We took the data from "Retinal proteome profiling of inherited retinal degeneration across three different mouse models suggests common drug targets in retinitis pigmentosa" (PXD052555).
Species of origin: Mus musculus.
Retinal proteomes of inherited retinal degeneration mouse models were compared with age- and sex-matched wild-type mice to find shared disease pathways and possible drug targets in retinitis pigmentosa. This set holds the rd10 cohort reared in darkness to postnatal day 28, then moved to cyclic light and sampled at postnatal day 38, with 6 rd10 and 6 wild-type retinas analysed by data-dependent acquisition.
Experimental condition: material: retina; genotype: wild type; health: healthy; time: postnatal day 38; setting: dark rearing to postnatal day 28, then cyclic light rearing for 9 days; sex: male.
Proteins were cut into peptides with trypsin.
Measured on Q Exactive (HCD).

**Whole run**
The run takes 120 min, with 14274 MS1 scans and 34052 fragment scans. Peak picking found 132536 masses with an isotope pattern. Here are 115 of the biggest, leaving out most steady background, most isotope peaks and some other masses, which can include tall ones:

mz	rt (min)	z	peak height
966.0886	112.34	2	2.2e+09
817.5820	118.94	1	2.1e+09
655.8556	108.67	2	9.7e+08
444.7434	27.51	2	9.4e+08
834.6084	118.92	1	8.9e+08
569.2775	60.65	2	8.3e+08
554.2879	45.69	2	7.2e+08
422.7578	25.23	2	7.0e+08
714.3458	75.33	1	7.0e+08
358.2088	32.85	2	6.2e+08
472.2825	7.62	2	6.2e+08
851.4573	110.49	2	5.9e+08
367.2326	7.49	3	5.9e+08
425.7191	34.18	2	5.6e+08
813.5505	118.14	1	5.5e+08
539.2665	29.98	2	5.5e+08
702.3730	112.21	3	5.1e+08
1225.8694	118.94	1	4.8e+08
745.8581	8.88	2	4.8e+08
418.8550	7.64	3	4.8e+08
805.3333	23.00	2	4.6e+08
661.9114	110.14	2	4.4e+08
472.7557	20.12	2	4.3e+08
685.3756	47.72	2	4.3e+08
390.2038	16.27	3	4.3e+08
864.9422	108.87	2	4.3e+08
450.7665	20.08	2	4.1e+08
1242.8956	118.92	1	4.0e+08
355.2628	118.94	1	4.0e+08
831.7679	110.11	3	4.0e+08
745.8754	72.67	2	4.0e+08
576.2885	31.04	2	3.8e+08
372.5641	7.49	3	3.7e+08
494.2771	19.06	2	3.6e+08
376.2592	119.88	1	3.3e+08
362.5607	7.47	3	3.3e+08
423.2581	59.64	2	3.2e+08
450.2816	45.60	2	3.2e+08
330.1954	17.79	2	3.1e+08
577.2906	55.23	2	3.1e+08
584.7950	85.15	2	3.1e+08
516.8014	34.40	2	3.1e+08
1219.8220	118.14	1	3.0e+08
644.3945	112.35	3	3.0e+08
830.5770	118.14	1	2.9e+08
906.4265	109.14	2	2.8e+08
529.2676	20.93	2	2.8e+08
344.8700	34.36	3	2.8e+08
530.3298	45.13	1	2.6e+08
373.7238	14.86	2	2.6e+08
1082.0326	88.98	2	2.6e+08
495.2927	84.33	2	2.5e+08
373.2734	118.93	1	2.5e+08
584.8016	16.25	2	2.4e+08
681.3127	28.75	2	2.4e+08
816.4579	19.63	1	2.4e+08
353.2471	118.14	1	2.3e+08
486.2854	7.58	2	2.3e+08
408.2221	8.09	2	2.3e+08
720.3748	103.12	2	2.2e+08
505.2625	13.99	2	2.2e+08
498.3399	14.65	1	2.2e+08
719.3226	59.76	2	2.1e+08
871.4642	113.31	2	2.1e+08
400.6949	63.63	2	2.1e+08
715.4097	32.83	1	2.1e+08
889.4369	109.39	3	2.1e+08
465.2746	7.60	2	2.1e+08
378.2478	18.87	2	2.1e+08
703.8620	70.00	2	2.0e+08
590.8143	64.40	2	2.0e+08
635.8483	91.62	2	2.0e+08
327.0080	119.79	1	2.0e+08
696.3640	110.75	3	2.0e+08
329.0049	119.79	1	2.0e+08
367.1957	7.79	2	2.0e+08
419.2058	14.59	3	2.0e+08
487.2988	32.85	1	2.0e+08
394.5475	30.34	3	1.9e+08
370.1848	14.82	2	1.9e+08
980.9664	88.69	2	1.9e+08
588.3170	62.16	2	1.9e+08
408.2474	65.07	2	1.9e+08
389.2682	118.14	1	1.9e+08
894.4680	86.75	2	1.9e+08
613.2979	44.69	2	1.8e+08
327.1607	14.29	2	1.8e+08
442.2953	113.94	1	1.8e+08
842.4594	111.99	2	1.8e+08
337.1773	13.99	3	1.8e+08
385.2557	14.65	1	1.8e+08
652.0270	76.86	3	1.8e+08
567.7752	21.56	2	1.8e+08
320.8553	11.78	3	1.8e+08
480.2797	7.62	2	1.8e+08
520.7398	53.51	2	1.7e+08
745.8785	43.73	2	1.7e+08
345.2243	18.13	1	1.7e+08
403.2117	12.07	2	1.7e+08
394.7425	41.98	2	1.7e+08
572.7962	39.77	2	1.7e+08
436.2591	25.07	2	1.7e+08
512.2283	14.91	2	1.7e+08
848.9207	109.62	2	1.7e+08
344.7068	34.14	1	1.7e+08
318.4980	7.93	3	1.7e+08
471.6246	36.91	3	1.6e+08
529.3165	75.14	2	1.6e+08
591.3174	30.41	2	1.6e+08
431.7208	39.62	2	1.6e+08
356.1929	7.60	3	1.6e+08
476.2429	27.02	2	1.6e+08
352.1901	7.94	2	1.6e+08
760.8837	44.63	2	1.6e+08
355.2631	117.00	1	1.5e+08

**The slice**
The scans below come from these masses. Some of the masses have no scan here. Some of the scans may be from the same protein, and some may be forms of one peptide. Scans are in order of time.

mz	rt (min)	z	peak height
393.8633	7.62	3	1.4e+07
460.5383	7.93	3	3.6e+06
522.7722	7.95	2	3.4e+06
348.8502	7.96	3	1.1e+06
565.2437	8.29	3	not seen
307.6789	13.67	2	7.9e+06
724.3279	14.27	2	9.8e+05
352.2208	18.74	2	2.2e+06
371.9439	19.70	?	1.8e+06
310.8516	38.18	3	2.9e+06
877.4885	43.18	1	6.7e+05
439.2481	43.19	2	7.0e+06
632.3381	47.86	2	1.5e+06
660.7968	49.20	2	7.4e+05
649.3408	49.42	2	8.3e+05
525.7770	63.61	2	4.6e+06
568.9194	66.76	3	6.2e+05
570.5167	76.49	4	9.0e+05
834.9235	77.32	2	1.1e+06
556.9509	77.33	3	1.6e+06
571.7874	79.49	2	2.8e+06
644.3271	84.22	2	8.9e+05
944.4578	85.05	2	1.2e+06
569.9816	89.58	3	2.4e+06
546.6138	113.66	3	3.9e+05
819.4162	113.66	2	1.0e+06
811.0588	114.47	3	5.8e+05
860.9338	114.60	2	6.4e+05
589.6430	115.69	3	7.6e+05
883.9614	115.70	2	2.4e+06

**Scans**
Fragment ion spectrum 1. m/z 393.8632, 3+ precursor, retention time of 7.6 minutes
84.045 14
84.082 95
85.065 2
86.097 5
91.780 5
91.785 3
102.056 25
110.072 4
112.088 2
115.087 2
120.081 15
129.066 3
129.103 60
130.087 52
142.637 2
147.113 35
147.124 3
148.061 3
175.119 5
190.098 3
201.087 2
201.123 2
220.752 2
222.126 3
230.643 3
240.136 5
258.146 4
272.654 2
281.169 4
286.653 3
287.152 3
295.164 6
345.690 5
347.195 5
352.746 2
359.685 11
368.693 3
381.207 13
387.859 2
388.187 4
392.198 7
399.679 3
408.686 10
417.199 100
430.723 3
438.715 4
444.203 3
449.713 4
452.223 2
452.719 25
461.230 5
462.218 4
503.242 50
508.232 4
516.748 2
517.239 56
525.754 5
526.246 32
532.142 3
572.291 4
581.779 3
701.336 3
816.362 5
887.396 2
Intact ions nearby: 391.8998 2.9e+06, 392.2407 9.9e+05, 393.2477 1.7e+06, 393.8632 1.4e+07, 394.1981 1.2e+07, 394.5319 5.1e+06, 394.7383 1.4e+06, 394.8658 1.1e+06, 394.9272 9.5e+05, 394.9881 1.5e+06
Candidates:
* FRREEDAEK | 0.99
Annotated peaks:
- 84.045: immonium E-H2O
- 84.082: immonium K-NH3
- 102.056: immonium E
- 112.088: immonium R-NH3
- 120.081: immonium F
- 129.103: y1-H2O
- 130.087: y1-NH3
- 147.113: y1
- 201.087: AE internal
- 222.126: b3-NH3^2
- 230.643: b3^2
- 258.146: y2-H2O
- 286.653: b4-NH3^2
- 287.152: b2-NH3
- 295.164: b4^2
- 347.195: y3
- 359.685: b5^2
- 387.859: precursor-H2O^3
- 388.187: precursor-NH3^3
- 408.686: b6-NH3^2
- 417.199: b6^2
- 452.719: b7^2
- 462.218: y4
- 508.232: b8-H2O^2
- 517.239: b8^2
- 572.291: b4-NH3
- 701.336: b5-NH3
- 816.362: b6-NH3
- 887.396: b7-NH3

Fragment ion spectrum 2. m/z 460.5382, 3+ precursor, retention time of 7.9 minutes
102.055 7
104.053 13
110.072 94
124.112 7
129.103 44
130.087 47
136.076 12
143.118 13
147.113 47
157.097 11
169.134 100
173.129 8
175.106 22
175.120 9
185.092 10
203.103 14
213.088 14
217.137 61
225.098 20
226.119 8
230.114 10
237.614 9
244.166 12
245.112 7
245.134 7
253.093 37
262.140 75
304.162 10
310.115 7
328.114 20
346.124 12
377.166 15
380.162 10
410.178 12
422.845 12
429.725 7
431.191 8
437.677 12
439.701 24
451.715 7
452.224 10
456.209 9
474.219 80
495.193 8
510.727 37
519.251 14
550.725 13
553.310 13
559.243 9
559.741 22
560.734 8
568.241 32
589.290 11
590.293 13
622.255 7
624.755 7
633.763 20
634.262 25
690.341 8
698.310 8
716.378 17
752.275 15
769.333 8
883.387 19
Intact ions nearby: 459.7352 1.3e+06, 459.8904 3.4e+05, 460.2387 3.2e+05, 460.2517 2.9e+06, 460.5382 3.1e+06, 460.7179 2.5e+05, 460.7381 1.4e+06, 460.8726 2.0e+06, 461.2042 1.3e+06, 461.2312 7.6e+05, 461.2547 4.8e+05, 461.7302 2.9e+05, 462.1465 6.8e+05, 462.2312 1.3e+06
Candidates:
* LMDHGQSHPDDK | 0.99
Annotated peaks:
- 104.053: immonium M
- 110.072: immonium H
- 129.103: y1-H2O
- 130.087: y1-NH3
- 147.113: y1
- 185.092: PD-CO internal
- 213.088: PD internal
- 217.137: a2
- 225.098: SH internal
- 237.614: y4^2
- 245.112: y2-NH3
- 245.134: b2
- 253.093: DH internal
- 262.140: y2
- 310.115: DHG internal
- 328.114: PDD internal
- 377.166: y3
- 410.178: HGQS internal
- 422.845: y11^3
- 456.209: y4-H2O
- 474.219: y4
- 510.727: y9^2
- 559.243: y10-H2O^2
- 559.741: b10^2
- 568.241: y10^2
- 624.755: y11-H2O^2
- 633.763: y11^2
- 634.262: y11^2 13C
- 698.310: y6
- 769.333: b7
- 883.387: y8

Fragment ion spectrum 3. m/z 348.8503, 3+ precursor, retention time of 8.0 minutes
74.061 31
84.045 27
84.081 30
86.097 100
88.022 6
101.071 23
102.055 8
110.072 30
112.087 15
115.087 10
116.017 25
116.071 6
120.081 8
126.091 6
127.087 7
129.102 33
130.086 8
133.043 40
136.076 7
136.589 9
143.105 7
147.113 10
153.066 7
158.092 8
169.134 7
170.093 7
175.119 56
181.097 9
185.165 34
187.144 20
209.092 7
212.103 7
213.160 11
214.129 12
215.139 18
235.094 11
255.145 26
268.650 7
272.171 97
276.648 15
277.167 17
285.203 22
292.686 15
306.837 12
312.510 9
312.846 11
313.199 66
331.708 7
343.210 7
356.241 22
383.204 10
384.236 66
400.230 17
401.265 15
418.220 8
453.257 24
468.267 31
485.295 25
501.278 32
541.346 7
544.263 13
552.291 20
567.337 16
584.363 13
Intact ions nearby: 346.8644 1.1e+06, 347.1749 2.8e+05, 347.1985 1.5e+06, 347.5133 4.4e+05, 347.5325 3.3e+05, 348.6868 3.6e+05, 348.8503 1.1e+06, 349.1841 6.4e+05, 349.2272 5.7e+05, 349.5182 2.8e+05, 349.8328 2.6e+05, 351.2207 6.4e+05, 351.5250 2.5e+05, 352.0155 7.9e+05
Candidates:
* RGVAC[+57.0215]TQPR | 0.99
Annotated peaks:
- 74.061: immonium T
- 84.045: immonium Q-NH3
- 101.071: immonium Q
- 112.087: immonium R-NH3
- 133.043: immonium C(cam)
- 136.589: y2^2
- 158.092: y1-NH3
- 175.119: y1
- 214.129: b2
- 255.145: y2-NH3
- 272.171: y2
- 285.203: a3
- 313.199: b3
- 356.241: a4
- 383.204: y3-NH3
- 384.236: b4
- 400.230: y3
- 501.278: y4
- 544.263: b5

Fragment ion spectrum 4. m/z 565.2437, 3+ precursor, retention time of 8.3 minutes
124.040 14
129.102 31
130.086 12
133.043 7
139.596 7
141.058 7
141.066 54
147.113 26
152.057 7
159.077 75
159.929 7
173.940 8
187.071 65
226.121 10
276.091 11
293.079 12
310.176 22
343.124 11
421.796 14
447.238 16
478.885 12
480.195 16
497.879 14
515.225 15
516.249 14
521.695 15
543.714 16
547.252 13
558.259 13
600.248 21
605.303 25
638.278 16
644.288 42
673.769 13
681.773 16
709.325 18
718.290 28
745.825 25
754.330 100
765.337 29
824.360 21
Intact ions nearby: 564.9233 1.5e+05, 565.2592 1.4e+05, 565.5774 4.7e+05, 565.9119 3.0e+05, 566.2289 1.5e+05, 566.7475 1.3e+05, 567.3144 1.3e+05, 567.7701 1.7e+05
Candidates:
* GESQRC[+57.0215]PNC[+57.0215]GTHYK | 0.99
Annotated peaks:
- 129.102: y1-H2O
- 130.086: y1-NH3
- 133.043: immonium C(cam)
- 147.113: y1
- 159.077: a2
- 187.071: b2
- 310.176: y2
- 447.238: y3
- 558.259: b5
- 605.303: y5
- 638.278: y10-NH3^2
- 718.290: b6
- 745.825: y12-NH3^2
- 754.330: y12^2
- 765.337: y6

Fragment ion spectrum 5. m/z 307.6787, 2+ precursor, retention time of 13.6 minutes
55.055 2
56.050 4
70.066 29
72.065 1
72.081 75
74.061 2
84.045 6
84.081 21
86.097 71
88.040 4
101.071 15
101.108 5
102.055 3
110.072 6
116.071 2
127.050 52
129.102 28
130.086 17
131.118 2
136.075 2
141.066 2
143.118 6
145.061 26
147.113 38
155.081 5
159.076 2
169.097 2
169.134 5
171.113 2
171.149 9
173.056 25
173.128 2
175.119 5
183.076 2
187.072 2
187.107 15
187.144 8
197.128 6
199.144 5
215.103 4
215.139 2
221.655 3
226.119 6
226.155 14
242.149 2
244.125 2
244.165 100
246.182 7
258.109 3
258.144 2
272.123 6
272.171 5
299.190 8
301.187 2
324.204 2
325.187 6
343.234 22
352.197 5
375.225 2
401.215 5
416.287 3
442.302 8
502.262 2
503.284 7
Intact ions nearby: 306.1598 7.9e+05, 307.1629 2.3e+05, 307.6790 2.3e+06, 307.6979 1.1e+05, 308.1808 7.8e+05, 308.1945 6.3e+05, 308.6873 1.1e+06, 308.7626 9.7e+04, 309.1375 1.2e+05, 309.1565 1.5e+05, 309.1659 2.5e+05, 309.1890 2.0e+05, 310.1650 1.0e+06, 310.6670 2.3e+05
Candidates: none found

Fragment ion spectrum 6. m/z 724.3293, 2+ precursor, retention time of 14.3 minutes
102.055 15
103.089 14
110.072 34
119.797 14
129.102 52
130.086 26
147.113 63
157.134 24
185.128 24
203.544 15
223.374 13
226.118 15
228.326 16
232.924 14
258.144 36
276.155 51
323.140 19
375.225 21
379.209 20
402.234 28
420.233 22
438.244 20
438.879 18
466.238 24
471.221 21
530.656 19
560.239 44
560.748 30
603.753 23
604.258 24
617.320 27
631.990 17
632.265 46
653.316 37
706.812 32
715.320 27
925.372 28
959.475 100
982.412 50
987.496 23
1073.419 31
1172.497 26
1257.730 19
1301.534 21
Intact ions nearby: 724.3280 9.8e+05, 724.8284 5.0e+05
Candidates:
* ALGSHGSC[+57.0215]SSEVEK | 0.99
Annotated peaks:
- 102.055: immonium E
- 110.072: immonium H
- 129.102: y1-H2O
- 130.086: y1-NH3
- 147.113: y1
- 157.134: a2
- 185.128: b2
- 258.144: y2-H2O
- 276.155: y2
- 375.225: y3
- 438.244: a5
- 466.238: b5
- 560.239: y10^2
- 603.753: y11^2
- 604.258: y11^2 13C
- 632.265: y12^2
- 715.320: precursor-H2O^2
- 982.412: y9
- 1073.419: b11
- 1172.497: b12
- 1301.534: b13

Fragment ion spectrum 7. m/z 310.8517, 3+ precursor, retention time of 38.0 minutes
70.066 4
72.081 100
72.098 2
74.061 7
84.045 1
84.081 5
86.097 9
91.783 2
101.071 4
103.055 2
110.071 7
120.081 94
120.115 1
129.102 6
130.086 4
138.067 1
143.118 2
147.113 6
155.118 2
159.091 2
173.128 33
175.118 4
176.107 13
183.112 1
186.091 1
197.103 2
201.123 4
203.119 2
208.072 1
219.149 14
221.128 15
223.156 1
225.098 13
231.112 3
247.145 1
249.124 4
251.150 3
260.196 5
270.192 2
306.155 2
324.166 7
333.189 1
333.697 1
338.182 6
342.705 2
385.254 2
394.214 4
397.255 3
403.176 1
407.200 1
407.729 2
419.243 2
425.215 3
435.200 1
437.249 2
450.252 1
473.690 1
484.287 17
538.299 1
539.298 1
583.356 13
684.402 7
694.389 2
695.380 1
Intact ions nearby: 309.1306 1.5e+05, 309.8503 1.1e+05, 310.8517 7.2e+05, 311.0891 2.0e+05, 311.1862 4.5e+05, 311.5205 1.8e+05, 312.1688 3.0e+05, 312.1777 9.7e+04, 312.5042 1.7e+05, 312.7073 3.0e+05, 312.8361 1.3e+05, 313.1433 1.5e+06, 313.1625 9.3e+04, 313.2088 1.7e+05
Candidates:
* VFTVSHIK | 0.99
Annotated peaks:
- 72.081: immonium V
- 74.061: y1^2
- 84.081: immonium K-NH3
- 86.097: immonium L/I
- 110.071: immonium H
- 120.081: immonium F
- 129.102: y1-H2O
- 130.086: y1-NH3
- 147.113: y1
- 173.128: TV-CO internal
- 183.112: TV-H2O internal
- 197.103: SH-CO internal
- 201.123: TV internal
- 219.149: a2
- 221.128: FT-CO internal
- 223.156: HI-CO internal
- 225.098: SH internal
- 231.112: FT-H2O internal
- 247.145: b2
- 249.124: FT internal
- 251.150: HI internal
- 260.196: y2
- 306.155: VSH-H2O internal
- 324.166: VSH internal
- 333.697: y6-H2O^2
- 338.182: SHI internal
- 342.705: y6^2
- 397.255: y3
- 407.729: y7-NH3^2
- 425.215: TVSH internal
- 437.249: VSHI internal
- 484.287: y4
- 583.356: y5
- 684.402: y6

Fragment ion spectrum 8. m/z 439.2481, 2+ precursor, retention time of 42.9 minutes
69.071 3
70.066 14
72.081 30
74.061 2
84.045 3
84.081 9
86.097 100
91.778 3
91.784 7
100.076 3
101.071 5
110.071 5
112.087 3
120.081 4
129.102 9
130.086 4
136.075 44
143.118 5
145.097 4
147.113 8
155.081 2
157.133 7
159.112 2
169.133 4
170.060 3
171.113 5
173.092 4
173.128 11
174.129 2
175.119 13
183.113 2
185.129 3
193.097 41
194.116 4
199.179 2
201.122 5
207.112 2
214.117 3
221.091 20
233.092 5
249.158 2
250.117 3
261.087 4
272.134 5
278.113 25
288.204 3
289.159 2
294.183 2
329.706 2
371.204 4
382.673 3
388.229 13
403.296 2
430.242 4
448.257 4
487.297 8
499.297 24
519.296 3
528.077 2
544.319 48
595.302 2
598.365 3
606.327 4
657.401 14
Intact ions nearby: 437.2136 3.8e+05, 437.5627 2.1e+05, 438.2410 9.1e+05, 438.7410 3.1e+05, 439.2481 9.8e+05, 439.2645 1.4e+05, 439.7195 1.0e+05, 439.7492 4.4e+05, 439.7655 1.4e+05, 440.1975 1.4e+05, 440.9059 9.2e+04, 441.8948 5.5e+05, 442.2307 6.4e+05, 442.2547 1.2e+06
Candidates:
* GYIGVVNR | 0.99
Annotated peaks:
- 72.081: immonium V
- 86.097: immonium L/I
- 112.087: immonium R-NH3
- 136.075: immonium Y
- 143.118: IG-CO internal
- 171.113: IG internal
- 175.119: y1
- 193.097: a2
- 214.117: VN internal
- 221.091: b2
- 272.134: y2-NH3
- 289.159: y2
- 371.204: y3-NH3
- 388.229: y3
- 430.242: precursor-H2O^2
- 487.297: y4
- 544.319: y5
- 657.401: y6

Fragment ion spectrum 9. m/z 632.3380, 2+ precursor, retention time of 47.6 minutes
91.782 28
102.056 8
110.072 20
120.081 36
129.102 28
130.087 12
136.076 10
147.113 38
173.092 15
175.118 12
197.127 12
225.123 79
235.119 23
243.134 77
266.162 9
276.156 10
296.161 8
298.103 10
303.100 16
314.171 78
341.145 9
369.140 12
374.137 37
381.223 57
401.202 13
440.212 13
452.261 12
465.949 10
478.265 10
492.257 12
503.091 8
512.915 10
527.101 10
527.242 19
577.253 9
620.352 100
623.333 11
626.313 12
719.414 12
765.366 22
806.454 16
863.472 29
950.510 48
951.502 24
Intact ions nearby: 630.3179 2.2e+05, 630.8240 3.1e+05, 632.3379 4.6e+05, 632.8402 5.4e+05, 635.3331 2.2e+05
Candidates:
* [+42.0106]-SLASGSVPAAPHK | 0.99
Annotated peaks:
- 102.056: a1
- 110.072: immonium H
- 129.102: y1-H2O
- 130.087: y1-NH3
- 147.113: y1
- 197.127: VP internal
- 225.123: b2-H2O
- 235.119: PH internal
- 243.134: b2
- 266.162: y2-H2O
- 296.161: b3-H2O
- 314.171: b3
- 381.223: y3
- 401.202: b4
- 440.212: b5-H2O
- 452.261: y4
- 527.242: b6-H2O
- 620.352: y6
- 623.333: precursor-H2O^2
- 626.313: b7-H2O
- 719.414: y7
- 806.454: y8
- 863.472: y9
- 950.510: y10

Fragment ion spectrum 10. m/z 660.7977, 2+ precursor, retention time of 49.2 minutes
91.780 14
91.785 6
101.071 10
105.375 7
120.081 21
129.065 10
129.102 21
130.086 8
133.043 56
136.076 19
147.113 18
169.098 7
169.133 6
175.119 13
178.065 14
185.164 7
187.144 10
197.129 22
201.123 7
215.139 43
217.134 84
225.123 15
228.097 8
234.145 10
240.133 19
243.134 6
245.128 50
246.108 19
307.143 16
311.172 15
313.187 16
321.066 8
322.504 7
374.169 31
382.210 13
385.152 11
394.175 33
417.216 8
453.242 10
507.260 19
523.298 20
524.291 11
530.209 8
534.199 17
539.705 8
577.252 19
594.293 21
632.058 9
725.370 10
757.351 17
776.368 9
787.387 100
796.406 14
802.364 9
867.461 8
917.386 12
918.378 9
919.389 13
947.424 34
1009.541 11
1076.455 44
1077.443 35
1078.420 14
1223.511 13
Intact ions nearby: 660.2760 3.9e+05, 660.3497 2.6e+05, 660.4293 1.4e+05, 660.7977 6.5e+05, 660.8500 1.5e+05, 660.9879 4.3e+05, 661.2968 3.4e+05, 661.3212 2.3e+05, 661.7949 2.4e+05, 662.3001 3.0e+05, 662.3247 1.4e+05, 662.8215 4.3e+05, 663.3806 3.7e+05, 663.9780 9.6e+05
Candidates:
* PFEC[+57.0215]PIC[+57.0215]NQR | 0.99
Annotated peaks:
- 101.071: immonium Q
- 120.081: immonium F
- 133.043: immonium C(cam)
- 175.119: y1
- 217.134: a2
- 245.128: b2
- 374.169: b3
- 417.216: y3
- 534.199: b4
- 577.252: y4
- 787.387: y6
- 947.424: y7
- 1076.455: y8
- 1223.511: y9

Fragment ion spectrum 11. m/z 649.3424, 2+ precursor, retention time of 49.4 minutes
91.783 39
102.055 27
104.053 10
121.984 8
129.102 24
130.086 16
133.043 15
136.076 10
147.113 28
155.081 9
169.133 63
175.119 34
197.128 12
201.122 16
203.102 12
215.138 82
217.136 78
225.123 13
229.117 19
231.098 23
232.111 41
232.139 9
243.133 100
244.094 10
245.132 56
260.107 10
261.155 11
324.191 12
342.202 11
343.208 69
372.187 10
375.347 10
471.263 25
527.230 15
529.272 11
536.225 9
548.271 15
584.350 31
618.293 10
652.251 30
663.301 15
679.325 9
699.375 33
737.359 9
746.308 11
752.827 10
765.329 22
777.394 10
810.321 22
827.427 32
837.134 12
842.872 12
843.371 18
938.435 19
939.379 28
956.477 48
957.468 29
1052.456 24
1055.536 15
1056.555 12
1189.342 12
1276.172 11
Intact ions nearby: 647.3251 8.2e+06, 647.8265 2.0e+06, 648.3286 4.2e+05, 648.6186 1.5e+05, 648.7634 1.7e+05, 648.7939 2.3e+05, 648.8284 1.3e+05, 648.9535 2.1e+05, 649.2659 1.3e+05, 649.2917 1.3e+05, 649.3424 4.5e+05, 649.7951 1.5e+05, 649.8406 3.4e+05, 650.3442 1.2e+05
Candidates:
* ELVEQDIQPAR | 0.99
Annotated peaks:
- 102.055: a1
- 175.119: y1
- 215.138: a2
- 225.123: b2-H2O
- 243.133: b2
- 324.191: b3-H2O
- 342.202: b3
- 343.208: y3
- 471.263: y4
- 584.350: y5
- 699.375: y6
- 938.435: b8-NH3
- 956.477: y8
- 1055.536: y9

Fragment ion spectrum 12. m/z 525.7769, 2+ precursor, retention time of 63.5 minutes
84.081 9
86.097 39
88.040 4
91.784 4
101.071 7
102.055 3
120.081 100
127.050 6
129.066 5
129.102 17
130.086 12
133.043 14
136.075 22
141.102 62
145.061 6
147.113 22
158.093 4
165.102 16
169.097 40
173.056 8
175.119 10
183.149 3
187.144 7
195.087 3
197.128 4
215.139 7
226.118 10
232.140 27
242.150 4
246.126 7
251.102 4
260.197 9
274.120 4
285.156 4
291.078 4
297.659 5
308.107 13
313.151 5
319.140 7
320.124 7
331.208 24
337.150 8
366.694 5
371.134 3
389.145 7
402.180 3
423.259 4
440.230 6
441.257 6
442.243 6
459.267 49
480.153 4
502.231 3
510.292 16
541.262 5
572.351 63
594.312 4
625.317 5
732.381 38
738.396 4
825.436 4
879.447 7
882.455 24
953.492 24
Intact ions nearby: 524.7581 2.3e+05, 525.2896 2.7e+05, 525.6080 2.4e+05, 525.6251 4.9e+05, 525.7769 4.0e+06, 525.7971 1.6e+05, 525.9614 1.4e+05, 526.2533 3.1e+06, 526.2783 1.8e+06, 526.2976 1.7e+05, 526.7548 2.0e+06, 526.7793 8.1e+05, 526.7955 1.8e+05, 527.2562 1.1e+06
Candidates:
* PAGSIDSYLK | 0.99
Annotated peaks:
- 84.081: immonium K-NH3
- 86.097: immonium L/I
- 88.040: immonium D
- 129.102: y1-H2O
- 130.086: y1-NH3
- 136.075: immonium Y
- 141.102: a2
- 147.113: y1
- 169.097: b2
- 226.118: b3
- 260.197: y2
- 285.156: a4
- 313.151: b4
- 423.259: y3
- 510.292: y4
- 541.262: b6
- 625.317: y5
- 738.396: y6
- 825.436: y7
- 882.455: y8
- 953.492: y9

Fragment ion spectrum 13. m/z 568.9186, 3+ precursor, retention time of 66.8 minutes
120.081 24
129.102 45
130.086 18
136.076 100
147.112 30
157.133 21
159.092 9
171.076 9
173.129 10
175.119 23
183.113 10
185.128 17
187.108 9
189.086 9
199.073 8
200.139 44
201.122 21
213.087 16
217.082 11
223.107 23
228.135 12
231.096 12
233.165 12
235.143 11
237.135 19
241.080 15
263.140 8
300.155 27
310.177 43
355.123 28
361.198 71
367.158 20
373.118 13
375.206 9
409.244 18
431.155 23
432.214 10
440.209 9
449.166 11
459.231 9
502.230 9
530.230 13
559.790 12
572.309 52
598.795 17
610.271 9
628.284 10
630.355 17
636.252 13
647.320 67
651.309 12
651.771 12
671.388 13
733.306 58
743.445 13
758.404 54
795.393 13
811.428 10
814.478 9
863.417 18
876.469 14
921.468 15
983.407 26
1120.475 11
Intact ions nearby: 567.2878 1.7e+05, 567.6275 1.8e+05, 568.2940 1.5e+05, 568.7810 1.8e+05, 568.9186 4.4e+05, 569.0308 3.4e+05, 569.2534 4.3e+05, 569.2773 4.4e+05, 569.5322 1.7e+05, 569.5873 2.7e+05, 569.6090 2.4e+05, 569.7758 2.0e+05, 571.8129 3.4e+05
Candidates:
* EENIVHSYPC[+57.0215]DWR | 0.99
Annotated peaks:
- 136.076: immonium Y
- 159.092: immonium W
- 175.119: y1
- 231.096: a2
- 241.080: b2-H2O
- 355.123: b3-H2O
- 361.198: y2
- 367.158: y5^2
- 373.118: PC[+57.0215]D internal
- 610.271: y9^2
- 636.252: y4
- 733.306: y5
- 983.407: y7
- 1120.475: y8

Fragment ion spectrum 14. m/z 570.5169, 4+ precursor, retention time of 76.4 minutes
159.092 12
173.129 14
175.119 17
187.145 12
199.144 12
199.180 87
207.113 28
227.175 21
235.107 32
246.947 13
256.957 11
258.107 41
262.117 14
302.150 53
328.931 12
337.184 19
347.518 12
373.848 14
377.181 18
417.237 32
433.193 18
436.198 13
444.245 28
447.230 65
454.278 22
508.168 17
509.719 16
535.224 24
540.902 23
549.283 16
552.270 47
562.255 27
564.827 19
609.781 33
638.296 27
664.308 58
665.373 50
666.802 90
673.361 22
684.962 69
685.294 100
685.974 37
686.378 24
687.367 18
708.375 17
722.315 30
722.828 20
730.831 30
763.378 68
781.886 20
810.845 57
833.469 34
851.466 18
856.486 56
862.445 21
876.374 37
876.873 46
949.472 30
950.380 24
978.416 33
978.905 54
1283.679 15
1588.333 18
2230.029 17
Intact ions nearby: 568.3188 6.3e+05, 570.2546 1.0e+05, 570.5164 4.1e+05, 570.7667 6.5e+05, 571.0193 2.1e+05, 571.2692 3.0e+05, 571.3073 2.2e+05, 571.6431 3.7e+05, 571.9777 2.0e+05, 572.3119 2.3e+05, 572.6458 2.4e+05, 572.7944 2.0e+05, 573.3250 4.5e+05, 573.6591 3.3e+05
Candidates:
* IIPGFMC[+57.0215]QGGDFTRHN[+0.9840]GTGGR | 0.99
Annotated peaks:
- 175.119: y1
- 199.180: a2
- 227.175: b2
- 302.150: PGF internal
- 433.193: PGFM internal
- 447.230: y5
- 540.902: y15^3
- 552.270: y10^2
- 562.255: y6
- 609.781: y11^2
- 638.296: y12^2
- 664.308: b18^3
- 666.802: y13^2
- 684.962: y19^3
- 685.294: y19^3 13C
- 722.315: y14-NH3^2
- 730.831: y14^2
- 810.845: y15^2
- 876.374: y16^2
- 876.873: y16^2 13C
- 978.416: y18^2

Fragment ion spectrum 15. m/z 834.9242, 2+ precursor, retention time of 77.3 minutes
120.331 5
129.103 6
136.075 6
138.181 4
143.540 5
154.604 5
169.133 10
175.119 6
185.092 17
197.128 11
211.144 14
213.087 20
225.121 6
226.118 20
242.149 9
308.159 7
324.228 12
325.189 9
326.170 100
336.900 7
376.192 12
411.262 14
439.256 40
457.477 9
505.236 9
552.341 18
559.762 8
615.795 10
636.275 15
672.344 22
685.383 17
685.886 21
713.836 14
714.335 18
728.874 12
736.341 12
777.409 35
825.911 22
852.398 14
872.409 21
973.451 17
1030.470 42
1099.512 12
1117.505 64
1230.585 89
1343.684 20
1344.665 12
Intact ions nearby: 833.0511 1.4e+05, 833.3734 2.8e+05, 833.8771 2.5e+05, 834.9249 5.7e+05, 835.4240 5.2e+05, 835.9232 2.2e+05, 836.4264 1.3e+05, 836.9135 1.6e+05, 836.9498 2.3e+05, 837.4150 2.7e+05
Candidates:
* DPLLLSGTHVMEGSGR | 0.99
Annotated peaks:
- 175.119: y1
- 185.092: a2
- 211.144: PL internal
- 213.087: b2
- 308.159: b3-H2O
- 324.228: PLL internal
- 326.170: b3
- 376.192: y4
- 411.262: a4
- 439.256: b4
- 505.236: y5
- 552.341: b5
- 615.795: y12^2
- 636.275: y6
- 672.344: y13^2
- 728.874: y14^2
- 777.409: y15^2
- 825.911: precursor-H2O^2
- 872.409: y8
- 973.451: y9
- 1030.470: y10
- 1099.512: y11-H2O
- 1117.505: y11
- 1230.585: y12
- 1343.684: y13

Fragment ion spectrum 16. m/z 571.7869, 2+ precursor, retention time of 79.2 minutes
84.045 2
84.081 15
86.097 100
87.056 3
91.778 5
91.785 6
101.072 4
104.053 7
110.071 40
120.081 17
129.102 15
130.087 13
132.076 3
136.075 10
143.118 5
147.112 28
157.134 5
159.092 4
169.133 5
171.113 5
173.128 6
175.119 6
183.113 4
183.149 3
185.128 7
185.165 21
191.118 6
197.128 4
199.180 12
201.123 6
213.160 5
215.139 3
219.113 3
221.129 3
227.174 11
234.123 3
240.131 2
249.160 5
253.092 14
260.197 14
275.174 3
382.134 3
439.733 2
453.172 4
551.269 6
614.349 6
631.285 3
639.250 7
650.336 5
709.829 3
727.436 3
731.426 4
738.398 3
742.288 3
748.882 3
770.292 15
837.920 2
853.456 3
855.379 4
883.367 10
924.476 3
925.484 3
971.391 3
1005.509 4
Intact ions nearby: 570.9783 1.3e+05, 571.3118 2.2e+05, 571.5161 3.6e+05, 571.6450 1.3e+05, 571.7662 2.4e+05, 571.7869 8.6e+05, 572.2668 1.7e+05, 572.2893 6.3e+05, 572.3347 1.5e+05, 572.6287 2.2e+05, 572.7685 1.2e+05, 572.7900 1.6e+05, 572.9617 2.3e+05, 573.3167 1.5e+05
Candidates:
* HDEAWMILK | 0.99
Annotated peaks:
- 84.045: immonium E-H2O
- 84.081: immonium K-NH3
- 86.097: immonium L/I
- 104.053: immonium M
- 110.071: immonium H
- 129.102: y1-H2O
- 130.087: y1-NH3
- 147.112: y1
- 159.092: immonium W
- 199.180: IL-CO internal
- 227.174: IL internal
- 253.092: b2
- 260.197: y2
- 382.134: b3
- 453.172: b4
- 639.250: b5
- 770.292: b6
- 855.379: a7
- 883.367: b7
- 1005.509: y8

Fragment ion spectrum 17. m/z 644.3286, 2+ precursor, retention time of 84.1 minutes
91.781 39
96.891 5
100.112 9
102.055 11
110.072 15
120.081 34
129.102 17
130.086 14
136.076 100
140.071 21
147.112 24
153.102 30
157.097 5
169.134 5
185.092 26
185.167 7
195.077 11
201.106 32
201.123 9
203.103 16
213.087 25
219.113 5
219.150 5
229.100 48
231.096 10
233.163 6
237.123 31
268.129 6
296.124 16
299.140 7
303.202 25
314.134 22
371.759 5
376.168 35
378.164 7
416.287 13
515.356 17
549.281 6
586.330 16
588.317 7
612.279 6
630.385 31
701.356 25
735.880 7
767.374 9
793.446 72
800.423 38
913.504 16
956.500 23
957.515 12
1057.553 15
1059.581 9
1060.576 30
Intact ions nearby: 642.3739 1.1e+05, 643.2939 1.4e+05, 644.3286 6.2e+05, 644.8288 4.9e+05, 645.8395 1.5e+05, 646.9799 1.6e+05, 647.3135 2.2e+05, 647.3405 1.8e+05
Candidates:
* ETTYYDVLGVK | 0.99
Annotated peaks:
- 102.055: a1
- 129.102: y1-H2O
- 130.086: y1-NH3
- 136.076: immonium Y
- 147.112: y1
- 157.097: GV internal
- 203.103: a2
- 213.087: b2-H2O
- 231.096: b2
- 303.202: y3
- 314.134: b3-H2O
- 378.164: YDV internal
- 416.287: y4
- 515.356: y5
- 630.385: y6
- 793.446: y7
- 956.500: y8
- 1057.553: y9

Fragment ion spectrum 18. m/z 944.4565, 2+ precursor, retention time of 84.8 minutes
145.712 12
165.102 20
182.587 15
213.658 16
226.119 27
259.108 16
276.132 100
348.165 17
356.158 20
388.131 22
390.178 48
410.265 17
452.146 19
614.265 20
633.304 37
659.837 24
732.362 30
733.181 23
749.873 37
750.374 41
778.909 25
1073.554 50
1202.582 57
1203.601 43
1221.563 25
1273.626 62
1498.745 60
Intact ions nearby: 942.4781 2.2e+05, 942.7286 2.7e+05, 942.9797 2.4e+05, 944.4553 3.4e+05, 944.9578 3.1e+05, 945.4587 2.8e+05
Candidates:
* FQNPQAEGVNAVEDEIK | 0.90
Annotated peaks:
- 226.119: PQ internal
- 259.108: b2-NH3
- 276.132: b2
- 390.178: b3
- 633.304: y5
- 749.873: y14^2
- 750.374: y14^2 13C
- 1073.554: y10
- 1202.582: y11
- 1273.626: y12
- 1498.745: y14

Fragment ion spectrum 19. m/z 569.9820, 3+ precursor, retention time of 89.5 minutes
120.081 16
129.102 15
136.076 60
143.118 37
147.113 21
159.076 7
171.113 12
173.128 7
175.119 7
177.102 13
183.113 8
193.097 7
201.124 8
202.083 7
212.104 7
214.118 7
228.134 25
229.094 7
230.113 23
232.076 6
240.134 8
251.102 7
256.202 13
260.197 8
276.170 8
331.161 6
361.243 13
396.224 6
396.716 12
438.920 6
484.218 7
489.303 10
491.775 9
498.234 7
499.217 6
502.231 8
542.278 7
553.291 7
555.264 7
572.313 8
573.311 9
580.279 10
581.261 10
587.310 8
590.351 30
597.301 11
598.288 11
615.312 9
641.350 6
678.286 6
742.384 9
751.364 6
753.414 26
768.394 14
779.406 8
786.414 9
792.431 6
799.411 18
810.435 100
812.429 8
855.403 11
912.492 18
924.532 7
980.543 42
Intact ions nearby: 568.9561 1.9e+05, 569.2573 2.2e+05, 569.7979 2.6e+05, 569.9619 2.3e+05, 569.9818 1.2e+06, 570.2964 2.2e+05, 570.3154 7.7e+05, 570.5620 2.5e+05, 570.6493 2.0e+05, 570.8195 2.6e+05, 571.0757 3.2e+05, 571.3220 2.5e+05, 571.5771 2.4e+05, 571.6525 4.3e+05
Candidates:
* VNNSSLIGLGYTQTLK | 0.99
Annotated peaks:
- 129.102: y1-H2O
- 136.076: immonium Y
- 143.118: IG-CO internal
- 147.113: y1
- 171.113: IG internal
- 173.128: SL-CO internal
- 183.113: SL-H2O internal
- 201.124: SL internal
- 202.083: NS internal
- 212.104: TQ-H2O internal
- 214.118: b2
- 228.134: GLG internal
- 229.094: NN internal
- 230.113: TQ internal
- 260.197: y2
- 331.161: TQT internal
- 361.243: y3
- 396.716: y7-H2O^2
- 484.218: b5-H2O
- 489.303: y4
- 502.231: b5
- 590.351: y5
- 597.301: b6-H2O
- 598.288: b6-NH3
- 615.312: b6
- 753.414: y6
- 768.394: b8-NH3
- 792.431: y7-H2O
- 810.435: y7
- 980.543: y9

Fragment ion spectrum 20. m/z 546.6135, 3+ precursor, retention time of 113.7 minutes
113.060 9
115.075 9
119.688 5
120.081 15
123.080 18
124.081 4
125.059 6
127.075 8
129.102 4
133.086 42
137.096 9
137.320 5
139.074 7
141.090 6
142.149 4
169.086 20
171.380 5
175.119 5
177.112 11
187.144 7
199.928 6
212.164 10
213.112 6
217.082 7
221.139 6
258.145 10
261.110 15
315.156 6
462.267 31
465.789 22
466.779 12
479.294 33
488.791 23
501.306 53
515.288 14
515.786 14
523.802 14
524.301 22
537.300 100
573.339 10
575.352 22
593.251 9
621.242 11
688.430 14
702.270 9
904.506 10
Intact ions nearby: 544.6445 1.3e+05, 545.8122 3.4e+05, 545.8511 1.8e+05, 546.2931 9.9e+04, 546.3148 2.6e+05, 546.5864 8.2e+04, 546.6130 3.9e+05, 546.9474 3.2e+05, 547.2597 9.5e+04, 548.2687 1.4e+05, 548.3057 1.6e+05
Candidates:
* C[+57.0215]VDM[+15.9949]VISELISTVR | 0.90
Annotated peaks:
- 175.119: y1
- 462.267: y4
- 575.352: y5
- 621.242: b5
- 688.430: y6
- 904.506: y8

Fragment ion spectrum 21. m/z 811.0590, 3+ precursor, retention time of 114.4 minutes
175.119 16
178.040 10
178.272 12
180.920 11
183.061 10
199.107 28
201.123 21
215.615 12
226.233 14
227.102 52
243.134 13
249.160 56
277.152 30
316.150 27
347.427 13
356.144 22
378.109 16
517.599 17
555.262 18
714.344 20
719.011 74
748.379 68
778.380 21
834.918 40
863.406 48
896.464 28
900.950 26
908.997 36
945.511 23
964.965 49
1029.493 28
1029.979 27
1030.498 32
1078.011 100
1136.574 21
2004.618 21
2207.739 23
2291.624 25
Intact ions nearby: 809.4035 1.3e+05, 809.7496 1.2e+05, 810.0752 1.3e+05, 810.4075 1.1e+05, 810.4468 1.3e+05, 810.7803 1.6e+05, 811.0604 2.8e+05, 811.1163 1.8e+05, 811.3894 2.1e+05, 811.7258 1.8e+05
Candidates:
* IYPEEMIQTGISAIDGMNSIAR + a sodium ion in place of a proton (+21.982 Da) (site open) | 0.40
Annotated peaks:
- 175.119: y1
- 249.160: a2
- 277.152: b2
- 356.144: PEE internal
- 714.344: y14^2
- 719.011: y20^3
- 748.379: y7
- 778.380: y15^2
- 834.918: y16^2
- 964.965: y18^2
- 1029.493: y19^2
- 1078.011: y20^2

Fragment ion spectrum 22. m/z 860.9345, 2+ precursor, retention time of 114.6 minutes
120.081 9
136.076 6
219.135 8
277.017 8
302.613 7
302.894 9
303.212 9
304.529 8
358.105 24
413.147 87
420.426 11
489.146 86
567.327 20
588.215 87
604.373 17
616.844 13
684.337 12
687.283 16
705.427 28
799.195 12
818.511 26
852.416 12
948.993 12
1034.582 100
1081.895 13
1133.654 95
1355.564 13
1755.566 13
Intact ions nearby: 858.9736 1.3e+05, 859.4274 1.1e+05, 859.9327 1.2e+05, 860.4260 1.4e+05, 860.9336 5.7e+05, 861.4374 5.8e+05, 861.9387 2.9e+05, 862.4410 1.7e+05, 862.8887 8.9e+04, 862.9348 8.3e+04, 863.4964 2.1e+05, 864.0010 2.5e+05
Candidates:
* C[+39.9949]VDMVVSELTSTIRK | 0.70
Annotated peaks:
- 303.212: y2
- 358.105: b3
- 489.146: b4
- 567.327: y10^2
- 588.215: b5
- 604.373: y5
- 687.283: b6
- 705.427: y6
- 818.511: y7
- 852.416: precursor-NH3^2
- 1034.582: y9
- 1133.654: y10

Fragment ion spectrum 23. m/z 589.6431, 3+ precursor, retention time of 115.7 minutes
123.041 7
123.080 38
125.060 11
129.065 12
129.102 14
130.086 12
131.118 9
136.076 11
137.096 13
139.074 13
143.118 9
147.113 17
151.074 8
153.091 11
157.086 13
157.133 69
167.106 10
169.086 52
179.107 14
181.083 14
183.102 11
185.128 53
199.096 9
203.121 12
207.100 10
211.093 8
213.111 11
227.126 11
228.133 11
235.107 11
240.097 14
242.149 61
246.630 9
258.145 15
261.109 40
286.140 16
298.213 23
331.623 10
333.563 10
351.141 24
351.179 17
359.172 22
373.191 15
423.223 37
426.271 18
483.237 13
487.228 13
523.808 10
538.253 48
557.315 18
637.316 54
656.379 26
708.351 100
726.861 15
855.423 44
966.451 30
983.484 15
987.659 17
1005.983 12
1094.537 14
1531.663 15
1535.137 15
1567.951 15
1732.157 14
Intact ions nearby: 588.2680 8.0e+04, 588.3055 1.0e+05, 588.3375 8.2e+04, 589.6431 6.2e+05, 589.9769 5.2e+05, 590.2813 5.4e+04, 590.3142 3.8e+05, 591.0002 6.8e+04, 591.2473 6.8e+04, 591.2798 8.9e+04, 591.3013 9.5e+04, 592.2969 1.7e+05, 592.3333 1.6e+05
Candidates:
* ALLQMVQQFAVDFEK | 0.99
Annotated peaks:
- 129.102: y1-H2O
- 130.086: y1-NH3
- 147.113: y1
- 157.133: a2
- 185.128: b2
- 228.133: VQ internal
- 242.149: LQ internal
- 258.145: y2-H2O
- 286.140: AVD internal
- 298.213: b3
- 359.172: QMV internal
- 373.191: LQM internal
- 423.223: y3
- 426.271: b4
- 483.237: y8-H2O^2
- 538.253: y4
- 557.315: b5
- 637.316: y5
- 656.379: b6
- 708.351: y6
- 855.423: y7
- 966.451: y8-NH3
- 983.484: y8

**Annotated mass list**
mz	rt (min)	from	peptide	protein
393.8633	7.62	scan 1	FRREEDAEK	U2af1
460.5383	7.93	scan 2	LMDHGQSHPDDK	Apool
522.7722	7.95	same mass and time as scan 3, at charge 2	RGVAC[+57.0215]TQPR	Dhx15
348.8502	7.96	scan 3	RGVAC[+57.0215]TQPR	Dhx15
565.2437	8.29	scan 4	GESQRC[+57.0215]PNC[+57.0215]GTHYK	Cox5b
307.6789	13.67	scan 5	unassigned	-
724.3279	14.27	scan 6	ALGSHGSC[+57.0215]SSEVEK	Atp6v1g1
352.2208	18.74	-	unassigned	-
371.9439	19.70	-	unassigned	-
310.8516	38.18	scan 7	VFTVSHIK	Sv2b
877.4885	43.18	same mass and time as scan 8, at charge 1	GYIGVVNR	Dnm1 (or a close relative)
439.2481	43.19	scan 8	GYIGVVNR	Dnm1 (or a close relative)
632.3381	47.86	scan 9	[+42.0106]-SLASGSVPAAPHK	Map4
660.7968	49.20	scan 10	PFEC[+57.0215]PIC[+57.0215]NQR	Vezf1
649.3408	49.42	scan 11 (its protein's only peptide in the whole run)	ELVEQDIQPAR	Nlgn3 (rests on one peptide)
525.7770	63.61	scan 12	PAGSIDSYLK	Kiaa0513
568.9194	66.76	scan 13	EENIVHSYPC[+57.0215]DWR	Iars2
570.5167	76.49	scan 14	IIPGFMC[+57.0215]QGGDFTRHN[+0.9840]GTGGR	Ppia
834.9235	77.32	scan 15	DPLLLSGTHVMEGSGR	Atp2b1
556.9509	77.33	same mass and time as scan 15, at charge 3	DPLLLSGTHVMEGSGR	Atp2b1
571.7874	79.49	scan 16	HDEAWMILK	Sv2b (or a close relative)
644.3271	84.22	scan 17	ETTYYDVLGVK	Dnaja1
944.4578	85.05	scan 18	FQNPQAEGVNAVEDEIK	Aak1
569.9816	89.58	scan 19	VNNSSLIGLGYTQTLK	Vdac1
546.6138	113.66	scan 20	C[+57.0215]VDM[+15.9949]VISELISTVR	Dnm1
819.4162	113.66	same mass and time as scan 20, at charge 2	C[+57.0215]VDM[+15.9949]VISELISTVR	Dnm1
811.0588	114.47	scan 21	IYPEEMIQTGISAIDGMNSIAR, carrying a sodium ion in place of a proton (+21.982 Da) at an undetermined site (only a guess)	Atp6v1b2, if the peptide is right
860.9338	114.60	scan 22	C[+39.9949]VDMVVSELTSTIRK (uncertain)	a variant or close relative of Dnm1, if the peptide is right
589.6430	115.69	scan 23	ALLQMVQQFAVDFEK	Dnm1 (or a close relative)
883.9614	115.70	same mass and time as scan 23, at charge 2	ALLQMVQQFAVDFEK	Dnm1 (or a close relative)

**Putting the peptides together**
- Scans 7 and 16: 2 peptides of Synaptic vesicle glycoprotein 2B (Sv2b, Q8BG39). These scans cover residues 310-318 and 334-341 of its 683 residues. 1 of the peptides could also come from a close relative.
- Scans 8, 20 and 23: 3 peptides of Dynamin-1 (Dnm1, P39053). These scans cover residues 230-237, 328-342 and 427-440 of its 867 residues. 2 of the peptides could also come from a close relative. Scan 22 may belong here too.